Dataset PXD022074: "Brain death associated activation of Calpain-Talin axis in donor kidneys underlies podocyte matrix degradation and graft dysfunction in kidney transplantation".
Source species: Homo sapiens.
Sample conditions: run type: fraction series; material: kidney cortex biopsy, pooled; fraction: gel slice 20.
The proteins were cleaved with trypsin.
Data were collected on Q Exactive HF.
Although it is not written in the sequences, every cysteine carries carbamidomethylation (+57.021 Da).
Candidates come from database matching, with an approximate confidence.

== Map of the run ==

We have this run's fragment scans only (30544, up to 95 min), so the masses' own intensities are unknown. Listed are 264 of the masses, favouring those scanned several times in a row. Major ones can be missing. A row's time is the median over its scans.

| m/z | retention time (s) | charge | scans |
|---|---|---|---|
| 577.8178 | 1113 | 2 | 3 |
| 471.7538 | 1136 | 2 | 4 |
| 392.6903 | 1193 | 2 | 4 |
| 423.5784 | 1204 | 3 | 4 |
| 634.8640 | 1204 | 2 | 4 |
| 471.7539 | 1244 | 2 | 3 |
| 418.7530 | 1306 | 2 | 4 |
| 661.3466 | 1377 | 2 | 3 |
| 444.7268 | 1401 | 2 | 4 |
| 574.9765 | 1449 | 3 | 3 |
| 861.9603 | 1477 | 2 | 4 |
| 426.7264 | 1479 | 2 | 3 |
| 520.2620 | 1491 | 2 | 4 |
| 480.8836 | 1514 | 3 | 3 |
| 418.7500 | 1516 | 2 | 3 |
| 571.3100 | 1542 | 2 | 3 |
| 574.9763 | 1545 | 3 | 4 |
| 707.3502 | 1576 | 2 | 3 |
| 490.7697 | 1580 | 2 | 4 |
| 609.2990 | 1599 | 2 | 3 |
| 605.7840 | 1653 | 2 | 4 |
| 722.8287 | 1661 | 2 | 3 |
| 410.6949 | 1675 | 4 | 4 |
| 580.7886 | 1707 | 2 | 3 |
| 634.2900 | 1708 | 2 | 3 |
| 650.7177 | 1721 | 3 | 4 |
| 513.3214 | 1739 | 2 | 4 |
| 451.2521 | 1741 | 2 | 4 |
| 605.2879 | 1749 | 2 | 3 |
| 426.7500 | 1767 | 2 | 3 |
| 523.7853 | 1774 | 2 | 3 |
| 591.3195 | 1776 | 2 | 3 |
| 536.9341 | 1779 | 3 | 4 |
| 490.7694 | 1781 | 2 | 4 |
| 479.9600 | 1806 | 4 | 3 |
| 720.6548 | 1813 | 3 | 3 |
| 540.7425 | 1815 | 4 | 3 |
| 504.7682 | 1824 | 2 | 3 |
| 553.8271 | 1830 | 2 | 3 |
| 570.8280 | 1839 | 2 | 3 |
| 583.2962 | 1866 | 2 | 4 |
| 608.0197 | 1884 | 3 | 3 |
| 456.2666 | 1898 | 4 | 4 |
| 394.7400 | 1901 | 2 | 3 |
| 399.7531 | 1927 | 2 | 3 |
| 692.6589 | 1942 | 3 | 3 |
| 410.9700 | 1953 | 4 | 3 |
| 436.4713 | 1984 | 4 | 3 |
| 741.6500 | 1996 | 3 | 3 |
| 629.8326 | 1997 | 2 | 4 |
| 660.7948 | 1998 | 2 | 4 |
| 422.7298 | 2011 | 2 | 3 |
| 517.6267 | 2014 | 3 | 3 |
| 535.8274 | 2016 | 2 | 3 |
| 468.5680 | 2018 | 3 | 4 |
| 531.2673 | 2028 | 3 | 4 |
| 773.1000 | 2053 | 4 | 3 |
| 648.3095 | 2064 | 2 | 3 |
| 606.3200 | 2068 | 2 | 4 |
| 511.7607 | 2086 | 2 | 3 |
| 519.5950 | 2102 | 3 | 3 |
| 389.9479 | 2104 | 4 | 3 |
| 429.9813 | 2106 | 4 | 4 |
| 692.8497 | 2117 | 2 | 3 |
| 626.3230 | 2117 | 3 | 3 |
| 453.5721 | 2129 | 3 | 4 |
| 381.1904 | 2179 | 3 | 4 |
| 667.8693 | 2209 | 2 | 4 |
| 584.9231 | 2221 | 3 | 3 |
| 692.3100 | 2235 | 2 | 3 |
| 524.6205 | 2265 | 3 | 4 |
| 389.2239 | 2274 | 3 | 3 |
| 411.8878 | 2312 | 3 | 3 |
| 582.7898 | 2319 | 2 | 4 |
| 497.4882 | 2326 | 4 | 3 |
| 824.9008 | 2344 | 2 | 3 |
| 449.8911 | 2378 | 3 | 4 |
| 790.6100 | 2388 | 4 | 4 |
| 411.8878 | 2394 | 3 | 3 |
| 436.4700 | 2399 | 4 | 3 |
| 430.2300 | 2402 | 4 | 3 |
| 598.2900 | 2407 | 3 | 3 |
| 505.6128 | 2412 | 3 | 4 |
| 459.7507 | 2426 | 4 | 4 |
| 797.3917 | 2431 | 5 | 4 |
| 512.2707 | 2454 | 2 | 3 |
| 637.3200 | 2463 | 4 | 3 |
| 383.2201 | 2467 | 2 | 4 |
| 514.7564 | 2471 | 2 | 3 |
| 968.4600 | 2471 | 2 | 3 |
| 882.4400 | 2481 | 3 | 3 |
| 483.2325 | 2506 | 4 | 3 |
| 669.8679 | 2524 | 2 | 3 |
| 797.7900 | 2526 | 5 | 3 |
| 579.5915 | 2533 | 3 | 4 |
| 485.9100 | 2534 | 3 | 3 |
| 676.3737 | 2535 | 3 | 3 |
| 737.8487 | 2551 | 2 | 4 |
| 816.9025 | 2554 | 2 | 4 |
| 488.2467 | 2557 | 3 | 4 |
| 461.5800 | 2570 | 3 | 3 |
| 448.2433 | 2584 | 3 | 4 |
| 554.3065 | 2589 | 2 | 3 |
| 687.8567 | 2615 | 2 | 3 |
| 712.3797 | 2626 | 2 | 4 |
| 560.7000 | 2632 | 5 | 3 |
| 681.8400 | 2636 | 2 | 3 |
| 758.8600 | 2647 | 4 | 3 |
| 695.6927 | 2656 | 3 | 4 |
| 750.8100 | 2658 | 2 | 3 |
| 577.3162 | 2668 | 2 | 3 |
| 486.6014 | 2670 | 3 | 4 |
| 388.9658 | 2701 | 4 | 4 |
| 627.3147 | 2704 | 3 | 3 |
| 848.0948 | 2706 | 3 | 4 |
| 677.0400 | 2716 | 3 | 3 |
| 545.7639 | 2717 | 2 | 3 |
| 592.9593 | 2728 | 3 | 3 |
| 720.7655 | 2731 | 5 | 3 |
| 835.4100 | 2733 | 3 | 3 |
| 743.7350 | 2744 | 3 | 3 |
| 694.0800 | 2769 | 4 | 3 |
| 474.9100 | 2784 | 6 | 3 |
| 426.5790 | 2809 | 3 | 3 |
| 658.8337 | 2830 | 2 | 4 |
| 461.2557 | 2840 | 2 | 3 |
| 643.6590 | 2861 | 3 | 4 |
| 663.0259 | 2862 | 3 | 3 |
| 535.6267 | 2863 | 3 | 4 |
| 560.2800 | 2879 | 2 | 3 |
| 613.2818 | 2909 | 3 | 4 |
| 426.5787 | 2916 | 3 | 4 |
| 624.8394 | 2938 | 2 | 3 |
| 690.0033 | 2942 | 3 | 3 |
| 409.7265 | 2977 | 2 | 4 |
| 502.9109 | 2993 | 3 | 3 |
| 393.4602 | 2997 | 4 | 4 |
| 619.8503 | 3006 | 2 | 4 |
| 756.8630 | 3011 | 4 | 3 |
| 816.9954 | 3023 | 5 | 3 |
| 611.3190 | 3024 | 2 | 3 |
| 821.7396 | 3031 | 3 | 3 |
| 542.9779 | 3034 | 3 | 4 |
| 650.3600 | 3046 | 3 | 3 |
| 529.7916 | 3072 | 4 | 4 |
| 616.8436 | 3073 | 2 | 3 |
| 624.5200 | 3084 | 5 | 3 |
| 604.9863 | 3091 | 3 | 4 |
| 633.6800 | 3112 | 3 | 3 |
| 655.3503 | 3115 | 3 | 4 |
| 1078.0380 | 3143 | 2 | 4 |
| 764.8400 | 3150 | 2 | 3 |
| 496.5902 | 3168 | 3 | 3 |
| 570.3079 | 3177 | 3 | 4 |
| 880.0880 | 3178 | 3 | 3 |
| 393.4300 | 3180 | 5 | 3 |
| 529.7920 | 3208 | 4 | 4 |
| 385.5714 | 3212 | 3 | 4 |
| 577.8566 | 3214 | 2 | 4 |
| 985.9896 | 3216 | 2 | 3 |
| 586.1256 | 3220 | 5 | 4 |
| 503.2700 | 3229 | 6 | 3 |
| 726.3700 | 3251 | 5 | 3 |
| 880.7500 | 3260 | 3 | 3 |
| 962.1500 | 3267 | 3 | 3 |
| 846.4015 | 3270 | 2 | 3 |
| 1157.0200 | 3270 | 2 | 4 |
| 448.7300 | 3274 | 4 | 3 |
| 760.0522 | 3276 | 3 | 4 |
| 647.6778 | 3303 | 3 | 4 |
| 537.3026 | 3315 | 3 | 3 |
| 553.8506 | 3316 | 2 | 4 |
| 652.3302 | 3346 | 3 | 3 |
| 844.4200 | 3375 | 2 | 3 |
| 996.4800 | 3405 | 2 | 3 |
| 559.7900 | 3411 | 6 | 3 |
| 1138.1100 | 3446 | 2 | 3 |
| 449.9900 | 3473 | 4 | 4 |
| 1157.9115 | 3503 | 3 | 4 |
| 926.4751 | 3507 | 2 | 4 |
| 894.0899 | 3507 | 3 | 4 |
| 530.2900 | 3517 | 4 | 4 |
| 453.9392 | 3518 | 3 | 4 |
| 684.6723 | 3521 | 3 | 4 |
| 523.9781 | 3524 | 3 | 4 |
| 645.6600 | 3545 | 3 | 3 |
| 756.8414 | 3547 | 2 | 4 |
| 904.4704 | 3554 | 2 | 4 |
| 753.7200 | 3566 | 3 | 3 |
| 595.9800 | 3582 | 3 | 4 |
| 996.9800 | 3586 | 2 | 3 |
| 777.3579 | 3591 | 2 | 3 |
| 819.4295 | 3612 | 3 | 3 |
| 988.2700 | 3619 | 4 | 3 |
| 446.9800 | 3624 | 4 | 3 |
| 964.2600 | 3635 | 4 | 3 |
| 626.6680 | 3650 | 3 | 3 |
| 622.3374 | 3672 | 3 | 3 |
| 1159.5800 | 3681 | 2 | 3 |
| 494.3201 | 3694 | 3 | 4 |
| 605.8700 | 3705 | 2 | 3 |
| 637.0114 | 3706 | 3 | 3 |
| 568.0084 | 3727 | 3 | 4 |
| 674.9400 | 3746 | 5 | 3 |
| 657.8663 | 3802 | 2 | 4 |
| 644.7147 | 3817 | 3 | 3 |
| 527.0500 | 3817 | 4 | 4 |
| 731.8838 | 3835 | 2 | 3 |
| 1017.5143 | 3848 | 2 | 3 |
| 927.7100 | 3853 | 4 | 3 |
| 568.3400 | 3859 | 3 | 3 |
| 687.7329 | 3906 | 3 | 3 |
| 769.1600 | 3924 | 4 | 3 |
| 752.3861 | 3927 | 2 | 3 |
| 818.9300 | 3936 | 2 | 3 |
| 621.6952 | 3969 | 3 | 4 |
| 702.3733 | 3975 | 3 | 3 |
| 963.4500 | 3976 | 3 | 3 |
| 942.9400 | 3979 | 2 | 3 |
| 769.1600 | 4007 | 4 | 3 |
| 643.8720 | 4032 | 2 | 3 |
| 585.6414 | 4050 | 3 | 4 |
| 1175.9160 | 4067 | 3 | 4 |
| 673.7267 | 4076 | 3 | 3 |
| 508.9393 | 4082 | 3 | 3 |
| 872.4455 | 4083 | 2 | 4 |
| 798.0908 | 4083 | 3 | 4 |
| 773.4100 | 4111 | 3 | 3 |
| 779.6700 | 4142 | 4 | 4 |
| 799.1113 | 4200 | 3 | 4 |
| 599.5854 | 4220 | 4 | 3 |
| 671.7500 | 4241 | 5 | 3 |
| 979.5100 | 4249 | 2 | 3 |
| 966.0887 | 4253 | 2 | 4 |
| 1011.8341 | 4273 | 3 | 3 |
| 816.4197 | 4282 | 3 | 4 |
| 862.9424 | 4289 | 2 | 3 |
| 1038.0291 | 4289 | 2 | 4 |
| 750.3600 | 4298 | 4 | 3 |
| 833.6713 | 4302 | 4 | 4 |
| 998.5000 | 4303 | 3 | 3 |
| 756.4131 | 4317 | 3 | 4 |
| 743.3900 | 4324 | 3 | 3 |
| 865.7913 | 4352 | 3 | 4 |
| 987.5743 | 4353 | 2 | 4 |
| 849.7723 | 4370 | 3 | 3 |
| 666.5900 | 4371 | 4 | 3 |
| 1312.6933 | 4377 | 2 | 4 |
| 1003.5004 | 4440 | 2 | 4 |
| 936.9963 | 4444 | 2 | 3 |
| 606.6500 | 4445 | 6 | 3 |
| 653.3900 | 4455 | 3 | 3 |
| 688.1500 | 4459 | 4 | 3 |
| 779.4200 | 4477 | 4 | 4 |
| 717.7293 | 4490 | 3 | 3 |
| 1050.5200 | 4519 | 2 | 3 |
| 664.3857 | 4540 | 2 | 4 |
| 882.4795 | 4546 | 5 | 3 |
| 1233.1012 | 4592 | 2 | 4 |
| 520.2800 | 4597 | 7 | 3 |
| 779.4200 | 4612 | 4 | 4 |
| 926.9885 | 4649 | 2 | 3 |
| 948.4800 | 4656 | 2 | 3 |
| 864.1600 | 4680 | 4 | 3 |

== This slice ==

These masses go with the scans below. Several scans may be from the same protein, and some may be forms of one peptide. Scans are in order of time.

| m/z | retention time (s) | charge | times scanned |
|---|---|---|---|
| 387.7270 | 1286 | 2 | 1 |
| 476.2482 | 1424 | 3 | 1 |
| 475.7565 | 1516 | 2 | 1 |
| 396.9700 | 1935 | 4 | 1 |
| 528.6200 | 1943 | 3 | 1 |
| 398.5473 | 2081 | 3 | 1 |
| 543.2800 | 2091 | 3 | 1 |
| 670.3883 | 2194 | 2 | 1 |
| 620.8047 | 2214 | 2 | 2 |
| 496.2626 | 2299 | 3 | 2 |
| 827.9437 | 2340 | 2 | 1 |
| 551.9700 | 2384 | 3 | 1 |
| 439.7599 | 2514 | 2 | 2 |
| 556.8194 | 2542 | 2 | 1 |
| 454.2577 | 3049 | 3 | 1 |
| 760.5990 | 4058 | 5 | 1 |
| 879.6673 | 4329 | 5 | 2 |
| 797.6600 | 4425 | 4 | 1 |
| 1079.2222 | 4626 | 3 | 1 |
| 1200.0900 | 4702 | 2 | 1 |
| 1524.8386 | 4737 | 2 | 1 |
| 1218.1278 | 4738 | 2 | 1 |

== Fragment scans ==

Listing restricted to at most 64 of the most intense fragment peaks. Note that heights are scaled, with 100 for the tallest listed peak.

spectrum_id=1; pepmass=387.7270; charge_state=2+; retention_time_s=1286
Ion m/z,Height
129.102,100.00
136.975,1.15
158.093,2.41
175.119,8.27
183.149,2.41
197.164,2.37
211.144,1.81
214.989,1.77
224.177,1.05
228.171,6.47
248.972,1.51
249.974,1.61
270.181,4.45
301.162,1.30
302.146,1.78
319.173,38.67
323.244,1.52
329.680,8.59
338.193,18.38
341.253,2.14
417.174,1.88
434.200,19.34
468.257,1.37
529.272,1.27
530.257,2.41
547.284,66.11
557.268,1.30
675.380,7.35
Top candidate: VKLDGSR (99%)
Annotation:
mz,ion
158.093,y1-NH3
175.119,y1
211.144,b2-NH3
228.171,b2
301.162,y3-H2O
302.146,y3-NH3
319.173,y3
323.244,b3-H2O
329.680,y6-NH3^2+
338.193,y6^2+
341.253,b3
417.174,y4-NH3
434.200,y4
529.272,y5-H2O
530.257,y5-NH3
547.284,y5
675.380,y6

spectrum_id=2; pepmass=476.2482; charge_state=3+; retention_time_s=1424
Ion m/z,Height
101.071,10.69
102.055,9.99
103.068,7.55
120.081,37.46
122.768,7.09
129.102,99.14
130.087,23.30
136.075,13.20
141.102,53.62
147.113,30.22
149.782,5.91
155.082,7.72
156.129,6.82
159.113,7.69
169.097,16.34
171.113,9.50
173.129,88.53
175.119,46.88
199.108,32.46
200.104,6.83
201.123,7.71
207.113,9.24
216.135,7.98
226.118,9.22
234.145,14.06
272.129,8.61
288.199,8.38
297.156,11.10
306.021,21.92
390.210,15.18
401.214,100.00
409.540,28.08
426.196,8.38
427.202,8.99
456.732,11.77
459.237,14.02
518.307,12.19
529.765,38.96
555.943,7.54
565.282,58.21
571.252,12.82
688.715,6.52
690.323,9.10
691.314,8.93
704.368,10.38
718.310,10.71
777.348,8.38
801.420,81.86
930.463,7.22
Top candidate: SIPAGAEPGEKGSAR (99%)
Annotation:
mz,ion
102.055,Imm-E
141.102,internal PA-CO
155.082,internal PG
169.097,internal PA
173.129,a2
175.119,y1
200.104,internal AGA
201.123,b2
226.118,internal PAG
297.156,internal PAGA
390.210,y4
401.214,y8^2+
409.540,y13^3+
426.196,internal PAGAE
456.732,y9-H2O^2+
518.307,y5
529.765,y11^2+
565.282,y12^2+
704.368,y7
801.420,y8
930.463,y9

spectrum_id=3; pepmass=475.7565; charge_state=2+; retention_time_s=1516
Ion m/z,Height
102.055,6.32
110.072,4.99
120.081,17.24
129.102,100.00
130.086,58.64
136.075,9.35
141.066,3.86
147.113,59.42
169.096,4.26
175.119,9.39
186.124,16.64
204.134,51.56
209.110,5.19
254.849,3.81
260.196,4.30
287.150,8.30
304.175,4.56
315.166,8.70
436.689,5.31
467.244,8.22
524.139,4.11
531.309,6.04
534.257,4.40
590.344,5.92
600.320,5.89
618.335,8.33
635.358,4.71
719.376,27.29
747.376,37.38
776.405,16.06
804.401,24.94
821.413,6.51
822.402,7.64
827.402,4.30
Top candidate: FRLNSEGK (99%)
Annotation:
mz,ion
102.055,Imm-E
120.081,Imm-F
129.102,y1-H2O
130.086,y1-NH3
147.113,y1
186.124,y2-H2O
204.134,y2
287.150,b2-NH3
304.175,b2
315.166,y3-H2O
467.244,parent-NH3^2+
531.309,b4
534.257,y5
590.344,a5
600.320,b5-H2O
618.335,b5
747.376,b6
776.405,a7
804.401,b7

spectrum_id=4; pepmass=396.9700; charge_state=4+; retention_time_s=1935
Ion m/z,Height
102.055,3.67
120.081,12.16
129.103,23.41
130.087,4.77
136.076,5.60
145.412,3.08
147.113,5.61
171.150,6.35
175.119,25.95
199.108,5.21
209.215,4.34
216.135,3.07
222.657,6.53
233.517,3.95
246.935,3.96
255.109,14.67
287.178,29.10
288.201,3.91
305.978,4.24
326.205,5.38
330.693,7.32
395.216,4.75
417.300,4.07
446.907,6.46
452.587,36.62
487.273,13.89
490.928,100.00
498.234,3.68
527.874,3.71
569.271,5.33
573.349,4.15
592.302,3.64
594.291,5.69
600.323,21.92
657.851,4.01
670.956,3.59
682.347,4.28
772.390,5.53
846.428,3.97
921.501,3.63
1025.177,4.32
Top candidate: IDRPEAISEERLR via the M+1 peak (99%)
Annotation:
mz,ion
102.055,Imm-E
175.119,y1
222.657,y3^2+
287.178,y4^2+
288.201,y2
395.216,y6^2+
452.587,y11^3+
487.273,y8^2+
490.928,y12^3+
498.234,internal DRPE
573.349,y4
594.291,b5-NH3
600.323,y10^2+
682.347,b6
772.390,y6-NH3

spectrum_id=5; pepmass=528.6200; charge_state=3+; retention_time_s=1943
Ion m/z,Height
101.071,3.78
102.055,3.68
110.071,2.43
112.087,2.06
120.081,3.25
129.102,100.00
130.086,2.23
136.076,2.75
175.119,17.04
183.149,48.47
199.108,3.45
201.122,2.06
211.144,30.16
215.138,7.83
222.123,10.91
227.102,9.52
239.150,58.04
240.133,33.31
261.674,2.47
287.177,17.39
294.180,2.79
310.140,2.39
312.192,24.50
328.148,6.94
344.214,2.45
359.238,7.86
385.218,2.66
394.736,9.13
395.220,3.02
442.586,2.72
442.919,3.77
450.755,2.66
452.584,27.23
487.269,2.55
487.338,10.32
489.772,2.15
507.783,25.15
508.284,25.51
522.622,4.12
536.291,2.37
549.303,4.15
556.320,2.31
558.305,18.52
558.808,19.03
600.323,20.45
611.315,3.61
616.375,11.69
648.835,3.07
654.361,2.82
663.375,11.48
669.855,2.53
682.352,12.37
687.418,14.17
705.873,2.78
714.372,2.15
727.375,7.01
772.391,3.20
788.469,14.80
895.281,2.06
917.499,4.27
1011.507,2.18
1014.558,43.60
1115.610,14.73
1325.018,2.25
Top candidate: IDRPEAISEERLR (90%)
Annotation:
mz,ion
102.055,Imm-E
112.087,Imm-R-NH3
175.119,y1
201.122,a2
287.177,y4^2+
385.218,b3
395.220,y6^2+
452.584,y11^3+
487.269,y8^2+
522.622,parent-H2O^3+
556.320,y4-NH3
600.323,y10^2+
611.315,b5
648.835,b11^2+
654.361,a6
669.855,y11-NH3^2+
682.352,b6
727.375,y12-NH3^2+
772.391,y6-NH3
1011.507,b9

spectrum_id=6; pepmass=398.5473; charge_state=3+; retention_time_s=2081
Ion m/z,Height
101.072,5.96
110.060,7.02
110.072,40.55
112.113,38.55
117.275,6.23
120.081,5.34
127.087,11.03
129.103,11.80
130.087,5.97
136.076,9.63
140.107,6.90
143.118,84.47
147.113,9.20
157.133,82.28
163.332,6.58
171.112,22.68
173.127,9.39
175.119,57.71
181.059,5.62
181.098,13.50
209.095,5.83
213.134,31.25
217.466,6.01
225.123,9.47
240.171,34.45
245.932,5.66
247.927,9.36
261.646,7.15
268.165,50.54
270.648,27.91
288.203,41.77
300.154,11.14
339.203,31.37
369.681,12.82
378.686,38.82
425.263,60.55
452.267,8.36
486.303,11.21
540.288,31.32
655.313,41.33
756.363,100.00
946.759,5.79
Top candidate: [Delta:H(2)C(2)]-LQAVTDDHIR (90%)
Annotation:
mz,ion
101.072,Imm-Q
110.072,Imm-H
112.113,a1
140.107,b1
143.118,internal AV-CO
171.112,internal AV
175.119,y1
213.134,y3^2+
240.171,a2
261.646,y4-H2O^2+
268.165,b2
270.648,y4^2+
288.203,y2
339.203,b3
369.681,y6-H2O^2+
378.686,y6^2+
425.263,y3
540.288,y4
655.313,y5
756.363,y6

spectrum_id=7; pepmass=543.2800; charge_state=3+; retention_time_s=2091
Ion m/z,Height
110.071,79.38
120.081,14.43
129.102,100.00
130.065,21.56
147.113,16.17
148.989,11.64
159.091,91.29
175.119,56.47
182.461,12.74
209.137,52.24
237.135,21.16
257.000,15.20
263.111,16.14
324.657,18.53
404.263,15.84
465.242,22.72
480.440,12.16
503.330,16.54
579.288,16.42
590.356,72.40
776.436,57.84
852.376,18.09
Top candidate: HVLDNSGEWSVTKR (99%)
Annotation:
mz,ion
110.071,Imm-H
159.091,Imm-W
175.119,y1
209.137,a2
237.135,b2
324.657,b6-H2O^2+
404.263,y3
465.242,b4
503.330,y4
579.288,b5
590.356,y5
776.436,y6
852.376,b8

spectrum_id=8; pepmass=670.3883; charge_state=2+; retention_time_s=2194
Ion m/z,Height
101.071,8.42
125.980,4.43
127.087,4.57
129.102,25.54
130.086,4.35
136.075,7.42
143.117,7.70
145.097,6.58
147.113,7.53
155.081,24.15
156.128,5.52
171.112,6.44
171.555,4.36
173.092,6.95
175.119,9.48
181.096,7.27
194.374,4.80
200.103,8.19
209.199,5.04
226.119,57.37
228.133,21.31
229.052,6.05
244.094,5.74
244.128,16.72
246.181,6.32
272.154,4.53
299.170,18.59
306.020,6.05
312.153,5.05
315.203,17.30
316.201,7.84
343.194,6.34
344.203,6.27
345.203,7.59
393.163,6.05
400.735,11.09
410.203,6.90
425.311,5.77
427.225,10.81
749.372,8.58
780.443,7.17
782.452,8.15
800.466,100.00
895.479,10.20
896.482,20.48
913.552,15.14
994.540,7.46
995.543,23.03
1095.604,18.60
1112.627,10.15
Top candidate: INAQLPLTDKAR (90%)
Annotation:
mz,ion
101.071,Imm-Q
175.119,y1
228.133,b2
299.170,b3
400.735,y7^2+
410.203,b4-NH3
427.225,b4
782.452,y7-H2O
800.466,y7
913.552,y8
1095.604,y10-NH3
1112.627,y10

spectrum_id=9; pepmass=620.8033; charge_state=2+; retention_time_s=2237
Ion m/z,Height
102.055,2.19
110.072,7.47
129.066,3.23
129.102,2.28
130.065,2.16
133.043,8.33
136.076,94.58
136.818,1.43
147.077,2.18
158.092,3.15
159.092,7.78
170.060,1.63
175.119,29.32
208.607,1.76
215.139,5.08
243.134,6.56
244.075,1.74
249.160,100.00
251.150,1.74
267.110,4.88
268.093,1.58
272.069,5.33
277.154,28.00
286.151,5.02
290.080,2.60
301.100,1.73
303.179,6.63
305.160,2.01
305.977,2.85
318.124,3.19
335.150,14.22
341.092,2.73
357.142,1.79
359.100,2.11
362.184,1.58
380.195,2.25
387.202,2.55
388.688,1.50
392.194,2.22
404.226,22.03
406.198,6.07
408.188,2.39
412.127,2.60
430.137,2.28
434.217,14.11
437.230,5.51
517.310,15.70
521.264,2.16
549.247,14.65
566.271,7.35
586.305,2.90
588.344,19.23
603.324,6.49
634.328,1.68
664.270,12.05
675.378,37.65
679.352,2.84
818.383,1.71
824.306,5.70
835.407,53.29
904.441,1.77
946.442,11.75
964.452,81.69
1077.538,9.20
Top candidate: YLECSALTQR (99%)
Annotation:
mz,ion
102.055,Imm-E
133.043,Imm-C(cam)
136.076,Imm-Y
158.092,y1-NH3
175.119,y1
215.139,internal LT
243.134,internal LE
249.160,a2
272.069,internal EC-H2O
277.154,b2
286.151,y2-NH3
290.080,internal EC
303.179,y2
387.202,y3-NH3
404.226,y3
406.198,b3
517.310,y4
588.344,y5
675.378,y6
818.383,y7-NH3
835.407,y7
946.442,y8-H2O
964.452,y8
1077.538,y9

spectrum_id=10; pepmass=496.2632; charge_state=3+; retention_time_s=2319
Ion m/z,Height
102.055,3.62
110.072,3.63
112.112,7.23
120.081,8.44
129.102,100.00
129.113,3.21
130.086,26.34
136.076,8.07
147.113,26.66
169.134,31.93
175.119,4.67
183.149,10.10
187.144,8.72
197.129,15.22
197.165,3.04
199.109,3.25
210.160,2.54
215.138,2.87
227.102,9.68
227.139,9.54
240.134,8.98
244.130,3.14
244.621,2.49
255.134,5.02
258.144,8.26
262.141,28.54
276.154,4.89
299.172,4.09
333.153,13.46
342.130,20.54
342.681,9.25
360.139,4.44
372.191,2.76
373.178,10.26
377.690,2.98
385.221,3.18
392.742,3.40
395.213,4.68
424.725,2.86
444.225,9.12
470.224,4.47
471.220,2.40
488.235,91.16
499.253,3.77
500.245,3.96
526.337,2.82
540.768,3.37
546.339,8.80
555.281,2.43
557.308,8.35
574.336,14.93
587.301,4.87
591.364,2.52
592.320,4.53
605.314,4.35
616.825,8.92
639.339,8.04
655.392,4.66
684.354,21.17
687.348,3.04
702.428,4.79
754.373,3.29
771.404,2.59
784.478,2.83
Top candidate: [Delta:H(2)C(2)]-LDLRDDKDTIEK (80%) or other (20%)
Annotation:
mz,ion
102.055,Imm-E
112.112,a1
129.102,y1-H2O
129.113,Imm-R
130.086,y1-NH3
147.113,y1
227.139,a2
255.134,b2
258.144,y2-H2O
276.154,y2
377.690,b6^2+
424.725,y7^2+
499.253,b8^2+
540.768,b9-H2O^2+
587.301,y5-H2O
605.314,y5
616.825,y10^2+
639.339,b5
754.373,b6

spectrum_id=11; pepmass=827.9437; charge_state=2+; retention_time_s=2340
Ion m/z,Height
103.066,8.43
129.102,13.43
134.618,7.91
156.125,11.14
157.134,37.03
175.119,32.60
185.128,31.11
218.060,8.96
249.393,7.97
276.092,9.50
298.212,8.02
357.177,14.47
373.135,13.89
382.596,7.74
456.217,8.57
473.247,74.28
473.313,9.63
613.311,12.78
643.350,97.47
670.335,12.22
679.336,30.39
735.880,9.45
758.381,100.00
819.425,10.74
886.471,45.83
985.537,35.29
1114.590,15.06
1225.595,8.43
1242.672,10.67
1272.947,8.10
Top candidate: ALIDQEVKN[Deamidated]GIPSNR (99%)
Annotation:
mz,ion
157.134,a2
175.119,y1
185.128,b2
298.212,b3
357.177,internal IDQ
373.135,internal DQE
456.217,y4-NH3
473.247,y4
613.311,y11-NH3^2+
643.350,y6
670.335,b6
679.336,y12^2+
735.880,y13^2+
758.381,y7
819.425,parent-NH3^2+
886.471,y8
985.537,y9
1114.590,y10

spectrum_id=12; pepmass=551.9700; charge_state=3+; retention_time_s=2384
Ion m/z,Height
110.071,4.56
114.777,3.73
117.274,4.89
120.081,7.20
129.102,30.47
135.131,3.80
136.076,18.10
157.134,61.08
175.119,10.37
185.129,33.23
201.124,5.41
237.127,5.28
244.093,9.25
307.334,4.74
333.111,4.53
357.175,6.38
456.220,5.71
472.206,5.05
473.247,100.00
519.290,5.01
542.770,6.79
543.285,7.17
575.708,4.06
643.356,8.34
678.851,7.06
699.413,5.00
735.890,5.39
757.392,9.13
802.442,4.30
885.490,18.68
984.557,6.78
Relative to scan 11, this peptide measures about 0.98 Da lighter. The peaks in common include that scan's b2, y1, y4 and y6. Moved by the same mass, divided by the ion's charge: that scan's y7 to 757.392, y8 to 885.490, y9 to 984.557, y12^2+ to 678.851.
Top candidate: ALIDQEVKNGIPSNR (99%)
Annotation:
mz,ion
157.134,a2
175.119,y1
185.129,b2
237.127,y4^2+
244.093,internal DQ
357.175,internal IDQ
456.220,y4-NH3
472.206,internal DQEV
473.247,y4
643.356,y6
678.851,y12^2+
757.392,y7
885.490,y8
984.557,y9

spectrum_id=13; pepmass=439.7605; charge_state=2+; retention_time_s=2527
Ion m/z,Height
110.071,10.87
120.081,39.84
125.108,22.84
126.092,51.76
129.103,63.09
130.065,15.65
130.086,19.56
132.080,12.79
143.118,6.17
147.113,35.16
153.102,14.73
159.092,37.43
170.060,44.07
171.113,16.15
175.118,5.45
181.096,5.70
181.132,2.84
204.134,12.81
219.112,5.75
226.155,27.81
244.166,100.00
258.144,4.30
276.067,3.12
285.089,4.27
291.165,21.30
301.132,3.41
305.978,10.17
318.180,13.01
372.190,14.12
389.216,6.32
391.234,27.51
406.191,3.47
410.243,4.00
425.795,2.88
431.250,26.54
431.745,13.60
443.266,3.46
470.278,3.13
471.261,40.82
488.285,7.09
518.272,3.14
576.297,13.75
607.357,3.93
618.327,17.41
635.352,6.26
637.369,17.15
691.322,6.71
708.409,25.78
Top candidate: [Acetyl]-KAFVFPK (90%)
Annotation:
mz,ion
120.081,Imm-F
129.103,y1-H2O
130.086,y1-NH3
143.118,a1
147.113,y1
171.113,b1
219.112,internal AF
226.155,y2-H2O
244.166,y2
318.180,b5^2+
372.190,b3-NH3
389.216,b3
391.234,y3
431.250,parent-NH3^2+
470.278,b4-H2O
471.261,b4-NH3
488.285,b4
607.357,a5
618.327,b5-NH3
635.352,b5
637.369,y5
708.409,y6

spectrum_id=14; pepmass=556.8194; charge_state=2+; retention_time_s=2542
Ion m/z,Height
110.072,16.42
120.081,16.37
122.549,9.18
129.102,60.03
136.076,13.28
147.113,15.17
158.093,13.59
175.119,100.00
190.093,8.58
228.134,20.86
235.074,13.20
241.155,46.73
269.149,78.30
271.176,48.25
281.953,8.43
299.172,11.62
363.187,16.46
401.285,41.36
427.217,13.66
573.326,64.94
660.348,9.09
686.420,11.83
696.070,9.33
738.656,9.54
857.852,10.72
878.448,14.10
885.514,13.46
Against scan 8, the neutral mass is about 227.14 Da lighter. The peaks in common include that scan's b2 and b3. Shifted by that mass: that scan's y7 to 573.326 (y5 here).
Top candidate: INAQLPLTDK (99%)
Annotation:
mz,ion
129.102,y1-H2O
147.113,y1
228.134,b2
271.176,a3
299.172,b3
363.187,y3
427.217,internal PLTD
573.326,y5
885.514,y8

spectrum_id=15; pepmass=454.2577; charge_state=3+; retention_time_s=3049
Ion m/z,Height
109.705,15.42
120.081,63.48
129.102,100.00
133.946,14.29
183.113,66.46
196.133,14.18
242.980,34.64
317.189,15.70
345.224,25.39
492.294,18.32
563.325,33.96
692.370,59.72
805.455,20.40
Top candidate: QVAEKLEAFLGR (90%)
Annotation:
mz,ion
120.081,Imm-F
345.224,y3
492.294,y4
563.325,y5
692.370,y6
805.455,y7

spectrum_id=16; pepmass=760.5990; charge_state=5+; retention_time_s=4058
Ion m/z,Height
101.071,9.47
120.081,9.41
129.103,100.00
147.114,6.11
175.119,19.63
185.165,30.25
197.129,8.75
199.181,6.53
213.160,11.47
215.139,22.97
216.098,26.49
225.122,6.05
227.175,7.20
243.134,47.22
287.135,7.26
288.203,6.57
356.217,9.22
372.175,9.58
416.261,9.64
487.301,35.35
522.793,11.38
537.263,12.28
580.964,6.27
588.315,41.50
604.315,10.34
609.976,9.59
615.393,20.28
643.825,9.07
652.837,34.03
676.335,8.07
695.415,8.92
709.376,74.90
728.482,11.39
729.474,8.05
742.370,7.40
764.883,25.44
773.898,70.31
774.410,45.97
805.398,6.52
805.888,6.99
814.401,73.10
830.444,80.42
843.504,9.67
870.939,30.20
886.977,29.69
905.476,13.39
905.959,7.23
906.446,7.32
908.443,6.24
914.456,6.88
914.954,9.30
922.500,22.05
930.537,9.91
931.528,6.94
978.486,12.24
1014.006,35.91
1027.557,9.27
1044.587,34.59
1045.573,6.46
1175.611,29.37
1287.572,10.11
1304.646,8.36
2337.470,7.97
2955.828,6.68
Top candidate: IVKPNGEKPDEFESGISQALLELEMNSDLKAQLR (99%)
Annotation:
mz,ion
101.071,Imm-Q
120.081,Imm-F
175.119,y1
185.165,a2
199.181,internal LL-CO
213.160,b2
215.139,internal LE-CO
216.098,internal SQ
225.122,internal LE-H2O
227.175,internal LL
243.134,internal LE
287.135,internal SQA
288.203,y2
356.217,internal LLE
372.175,internal ELE
416.261,y3
487.301,y4
522.793,y9^2+
580.964,b16^3+
588.315,y10^2+
604.315,b11^2+
609.976,b17^3+
615.393,y5
643.825,y11-H2O^2+
652.837,y11^2+
676.335,b19^3+
709.376,y12^2+
728.482,y6
742.370,b13^2+
764.883,y13-H2O^2+
773.898,y13^2+
805.398,b15-H2O^2+
805.888,b15-NH3^2+
814.401,b15^2+
830.444,y14^2+
843.504,y7
870.939,b16^2+
886.977,y15^2+
905.959,b17-NH3^2+
914.456,b17^2+
914.954,b17^2+ M+1
922.500,y16^2+
930.537,y8
978.486,b18^2+
1014.006,b19^2+
1027.557,y9-NH3
1044.587,y9
1175.611,y10
1304.646,y11

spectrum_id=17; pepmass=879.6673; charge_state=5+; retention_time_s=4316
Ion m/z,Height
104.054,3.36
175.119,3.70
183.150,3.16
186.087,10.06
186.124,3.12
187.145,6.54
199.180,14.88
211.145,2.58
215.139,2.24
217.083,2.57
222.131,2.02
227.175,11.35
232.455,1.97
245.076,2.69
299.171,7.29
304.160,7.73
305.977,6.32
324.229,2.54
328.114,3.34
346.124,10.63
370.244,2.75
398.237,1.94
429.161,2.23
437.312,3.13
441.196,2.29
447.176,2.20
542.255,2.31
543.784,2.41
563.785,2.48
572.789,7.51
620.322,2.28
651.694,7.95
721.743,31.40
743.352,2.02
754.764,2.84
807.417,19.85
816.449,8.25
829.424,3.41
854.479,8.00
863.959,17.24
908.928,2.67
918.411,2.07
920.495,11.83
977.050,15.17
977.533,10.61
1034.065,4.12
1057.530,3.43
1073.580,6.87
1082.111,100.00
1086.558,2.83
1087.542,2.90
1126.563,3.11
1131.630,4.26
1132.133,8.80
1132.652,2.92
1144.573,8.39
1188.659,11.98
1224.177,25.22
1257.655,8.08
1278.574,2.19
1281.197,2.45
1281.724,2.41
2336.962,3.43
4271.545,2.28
Top candidate: LLESKEELDSLMTDETIANVPILILGNKIDRPEAISEER (90%)
Annotation:
mz,ion
104.054,Imm-M
175.119,y1
183.150,internal PI-CO
186.087,internal AN
187.145,internal TI-CO
199.180,a2
211.145,internal PI
215.139,internal TI
217.083,internal ES
227.175,b2
245.076,internal DE
299.171,internal IAN
304.160,y2
324.229,internal PIL
328.114,internal TDE-H2O
346.124,internal TDE
398.237,internal IANV
437.312,internal PILI
543.784,y9^2+
563.785,b10-H2O^2+
572.789,b10^2+
620.322,b11-H2O^2+
651.694,y17^3+
721.743,y19^3+
754.764,y20^3+
807.417,y14^2+
816.449,y22^3+
829.424,b7
863.959,y15^2+
908.928,b16-H2O^2+
920.495,y16^2+
977.050,y17^2+
1057.530,b9
1073.580,y19-NH3^2+
1082.111,y19^2+
1086.558,y9
1126.563,b10-H2O
1131.630,y20^2+
1132.133,y20^2+ M+1
1144.573,b10
1188.659,y21^2+
1224.177,y22^2+
1257.655,b11

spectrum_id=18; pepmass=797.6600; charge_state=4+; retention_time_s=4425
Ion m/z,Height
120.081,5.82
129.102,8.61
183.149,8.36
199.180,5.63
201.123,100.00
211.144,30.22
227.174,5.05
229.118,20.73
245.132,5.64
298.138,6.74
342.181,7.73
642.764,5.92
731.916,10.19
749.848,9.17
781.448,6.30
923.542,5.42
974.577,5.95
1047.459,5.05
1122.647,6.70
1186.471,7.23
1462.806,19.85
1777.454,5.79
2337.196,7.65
Top candidate: DISILQCHGDCDPLVPLMFGSLTVEKLK via the M+2 peak (60%) or other (40%)
Annotation:
mz,ion
120.081,Imm-F
129.102,y1-H2O
183.149,internal PL-CO
199.180,internal IL-CO
201.123,a2
211.144,internal PL
227.174,internal IL
229.118,b2
245.132,internal LM
298.138,b3-H2O
342.181,internal PLM
731.916,y13^2+
781.448,y14^2+
974.577,y9
1462.806,y13

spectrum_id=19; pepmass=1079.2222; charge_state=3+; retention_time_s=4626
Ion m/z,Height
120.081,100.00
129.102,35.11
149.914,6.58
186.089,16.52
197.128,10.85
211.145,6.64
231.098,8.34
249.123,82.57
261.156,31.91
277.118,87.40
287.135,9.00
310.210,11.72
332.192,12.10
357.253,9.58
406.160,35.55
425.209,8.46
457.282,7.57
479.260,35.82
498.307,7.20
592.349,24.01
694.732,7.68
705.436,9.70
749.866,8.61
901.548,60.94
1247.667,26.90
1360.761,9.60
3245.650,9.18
Top candidate: FEETGQELAELLEEEKLSCVPVLIFANK (90%)
Annotation:
mz,ion
120.081,Imm-F
129.102,y1-H2O
197.128,internal VP
231.098,internal ET
249.123,a2
261.156,y2
277.118,b2
287.135,internal TGQ
310.210,internal PVL
332.192,y3
406.160,b3
479.260,y4
592.349,y5
901.548,y8
1360.761,y12

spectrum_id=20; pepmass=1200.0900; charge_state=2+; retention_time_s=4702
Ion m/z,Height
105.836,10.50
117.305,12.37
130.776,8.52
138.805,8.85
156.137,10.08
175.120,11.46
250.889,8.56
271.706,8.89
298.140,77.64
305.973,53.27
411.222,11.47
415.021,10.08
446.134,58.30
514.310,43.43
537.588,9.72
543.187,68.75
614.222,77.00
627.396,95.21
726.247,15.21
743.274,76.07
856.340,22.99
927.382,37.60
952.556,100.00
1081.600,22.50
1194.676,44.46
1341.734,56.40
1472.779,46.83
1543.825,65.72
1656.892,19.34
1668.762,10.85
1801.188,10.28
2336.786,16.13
Top candidate: CTSN[Ammonia-loss]PAEIAMFLEPLDLPNKR (70%) or other (30%)
Annotation:
mz,ion
175.120,y1
298.140,internal PAE
411.222,internal PAEI
446.134,b4
514.310,y4
543.187,b5
614.222,b6
627.396,y5
726.247,b7-NH3
743.274,b7
856.340,b8
927.382,b9
952.556,y8
1081.600,y9
1194.676,y10
1341.734,y11
1472.779,y12
1543.825,y13
1656.892,y14

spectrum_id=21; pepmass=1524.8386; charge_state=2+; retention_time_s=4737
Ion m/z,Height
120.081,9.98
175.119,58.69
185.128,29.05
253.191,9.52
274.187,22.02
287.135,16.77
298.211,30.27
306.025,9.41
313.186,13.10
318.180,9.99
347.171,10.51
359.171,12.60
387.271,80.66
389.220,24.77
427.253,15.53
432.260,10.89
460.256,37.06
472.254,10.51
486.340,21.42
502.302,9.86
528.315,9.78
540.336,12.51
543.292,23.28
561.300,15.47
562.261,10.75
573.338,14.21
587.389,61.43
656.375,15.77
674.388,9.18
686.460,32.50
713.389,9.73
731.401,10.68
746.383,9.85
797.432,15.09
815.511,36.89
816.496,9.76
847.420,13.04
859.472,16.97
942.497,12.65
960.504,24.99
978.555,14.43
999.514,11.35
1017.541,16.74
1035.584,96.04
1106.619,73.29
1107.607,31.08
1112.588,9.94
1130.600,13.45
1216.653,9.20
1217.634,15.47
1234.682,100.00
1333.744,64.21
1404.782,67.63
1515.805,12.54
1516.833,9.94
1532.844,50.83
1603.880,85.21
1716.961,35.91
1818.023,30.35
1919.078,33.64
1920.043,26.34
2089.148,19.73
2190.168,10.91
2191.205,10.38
Top candidate: IAIFGATGQTGLTTLAQAVQAGYEVTVLVR (99%)
Annotation:
mz,ion
120.081,Imm-F
175.119,y1
185.128,b2
274.187,y2
287.135,internal TGQ
298.211,b3
313.186,internal LAQ
318.180,internal IFG
387.271,y3
389.220,internal AIFG
486.340,y4
502.302,b5
573.338,b6
587.389,y5
656.375,b7-H2O
674.388,b7
686.460,y6
713.389,b8-H2O
731.401,b8
859.472,b9
942.497,b10-H2O
960.504,b10
978.555,y8
999.514,b11-H2O
1017.541,b11
1035.584,y9
1106.619,y10
1216.653,y11-H2O
1234.682,y11
1333.744,y12
1404.782,y13
1516.833,b16
1532.844,y14
1603.880,y15
1716.961,y16
1818.023,y17
1919.078,y18
2089.148,y20

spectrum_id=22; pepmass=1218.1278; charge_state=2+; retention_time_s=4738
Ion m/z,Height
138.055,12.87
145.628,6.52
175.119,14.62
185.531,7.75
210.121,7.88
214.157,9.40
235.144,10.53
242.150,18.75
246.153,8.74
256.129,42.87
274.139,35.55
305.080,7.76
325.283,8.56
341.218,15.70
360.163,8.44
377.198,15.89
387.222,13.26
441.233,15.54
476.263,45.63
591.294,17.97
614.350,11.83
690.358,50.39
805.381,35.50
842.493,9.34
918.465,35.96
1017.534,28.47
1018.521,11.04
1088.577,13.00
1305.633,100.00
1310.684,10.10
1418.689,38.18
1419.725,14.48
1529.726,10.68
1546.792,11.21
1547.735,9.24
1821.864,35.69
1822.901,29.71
Top candidate: SSVIQVFQQLGCAVIDVDVMAR (99%)
Annotation:
mz,ion
175.119,y1
242.150,internal IQ
246.153,y2
256.129,b3-H2O
274.139,b3
341.218,internal VIQ
360.163,y3-NH3
377.198,y3
387.222,b4
476.263,y4
591.294,y5
614.350,b6
690.358,y6
805.381,y7
918.465,y8
1017.534,b9
1088.577,y10
1305.633,y12
1418.689,b13
1529.726,y14-NH3
1546.792,y14
1821.864,y16

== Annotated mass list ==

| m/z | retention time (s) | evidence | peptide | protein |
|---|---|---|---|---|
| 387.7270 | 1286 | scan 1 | VKLDGSR | RPS7 |
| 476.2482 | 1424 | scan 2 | SIPAGAEPGEKGSAR | JPT2 |
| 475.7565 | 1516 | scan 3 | FRLNSEGK | THAP4 |
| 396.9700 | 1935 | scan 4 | IDRPEAISEERLR via the M+1 peak | SAR1B |
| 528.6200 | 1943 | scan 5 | IDRPEAISEERLR | SAR1B |
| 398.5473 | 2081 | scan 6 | [Delta:H(2)C(2)]-LQAVTDDHIR | BLVRB |
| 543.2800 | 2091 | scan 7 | HVLDNSGEWSVTKR | DCAKD |
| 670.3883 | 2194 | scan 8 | INAQLPLTDKAR | DCAKD |
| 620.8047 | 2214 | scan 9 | YLECSALTQR | RAC1 (or a close relative) |
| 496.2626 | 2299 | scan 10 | [Delta:H(2)C(2)]-LDLRDDKDTIEK (uncertain) | RAC1 (or a close relative), if the peptide is right |
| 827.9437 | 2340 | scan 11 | ALIDQEVKN[Deamidated]GIPSNR | LYPLA1 |
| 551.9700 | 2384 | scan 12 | ALIDQEVKNGIPSNR | LYPLA1 |
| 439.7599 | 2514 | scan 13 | [Acetyl]-KAFVFPK | CRP |
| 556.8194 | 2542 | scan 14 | INAQLPLTDK | DCAKD |
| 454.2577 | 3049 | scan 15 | QVAEKLEAFLGR | SENP8 |
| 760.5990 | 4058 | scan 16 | IVKPNGEKPDEFESGISQALLELEMNSDLKAQLR | RPS7 |
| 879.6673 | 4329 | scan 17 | LLESKEELDSLMTDETIANVPILILGNKIDRPEAISEER | SAR1B |
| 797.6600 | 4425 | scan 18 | DISILQCHGDCDPLVPLMFGSLTVEKLK via the M+2 peak (uncertain) | LYPLA1, if the peptide is right |
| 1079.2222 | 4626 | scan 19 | FEETGQELAELLEEEKLSCVPVLIFANK | ARL3 |
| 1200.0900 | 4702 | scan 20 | CTSN[Ammonia-loss]PAEIAMFLEPLDLPNKR (uncertain) | SENP8, if the peptide is right |
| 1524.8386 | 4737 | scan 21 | IAIFGATGQTGLTTLAQAVQAGYEVTVLVR | BLVRB |
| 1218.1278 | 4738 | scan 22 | SSVIQVFQQLGCAVIDVDVMAR | DCAKD |

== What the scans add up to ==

- Scans 1 and 16: 2 peptides of Small ribosomal subunit protein eS7 (RPS7, P62081). These scans cover residues 8-41 and 146-152 of its 194 residues.
- Scans 4, 5 and 17: 2 peptides of Small COPII coat GTPase SAR1B (SAR1B, Q9Y6B6). These scans cover residues 108-148 of its 198 residues.
- Scans 6 and 21: 2 peptides of Flavin reductase (NADPH) (BLVRB, P30043). These scans cover residues 6-35 and 125-134 of its 206 residues.
- Scans 7, 8, 14 and 22: 4 peptides of Dephospho-CoA kinase domain-containing protein (DCAKD, Q8WVC6). These scans cover residues 15-36, 159-170 and 174-187 of its 231 residues.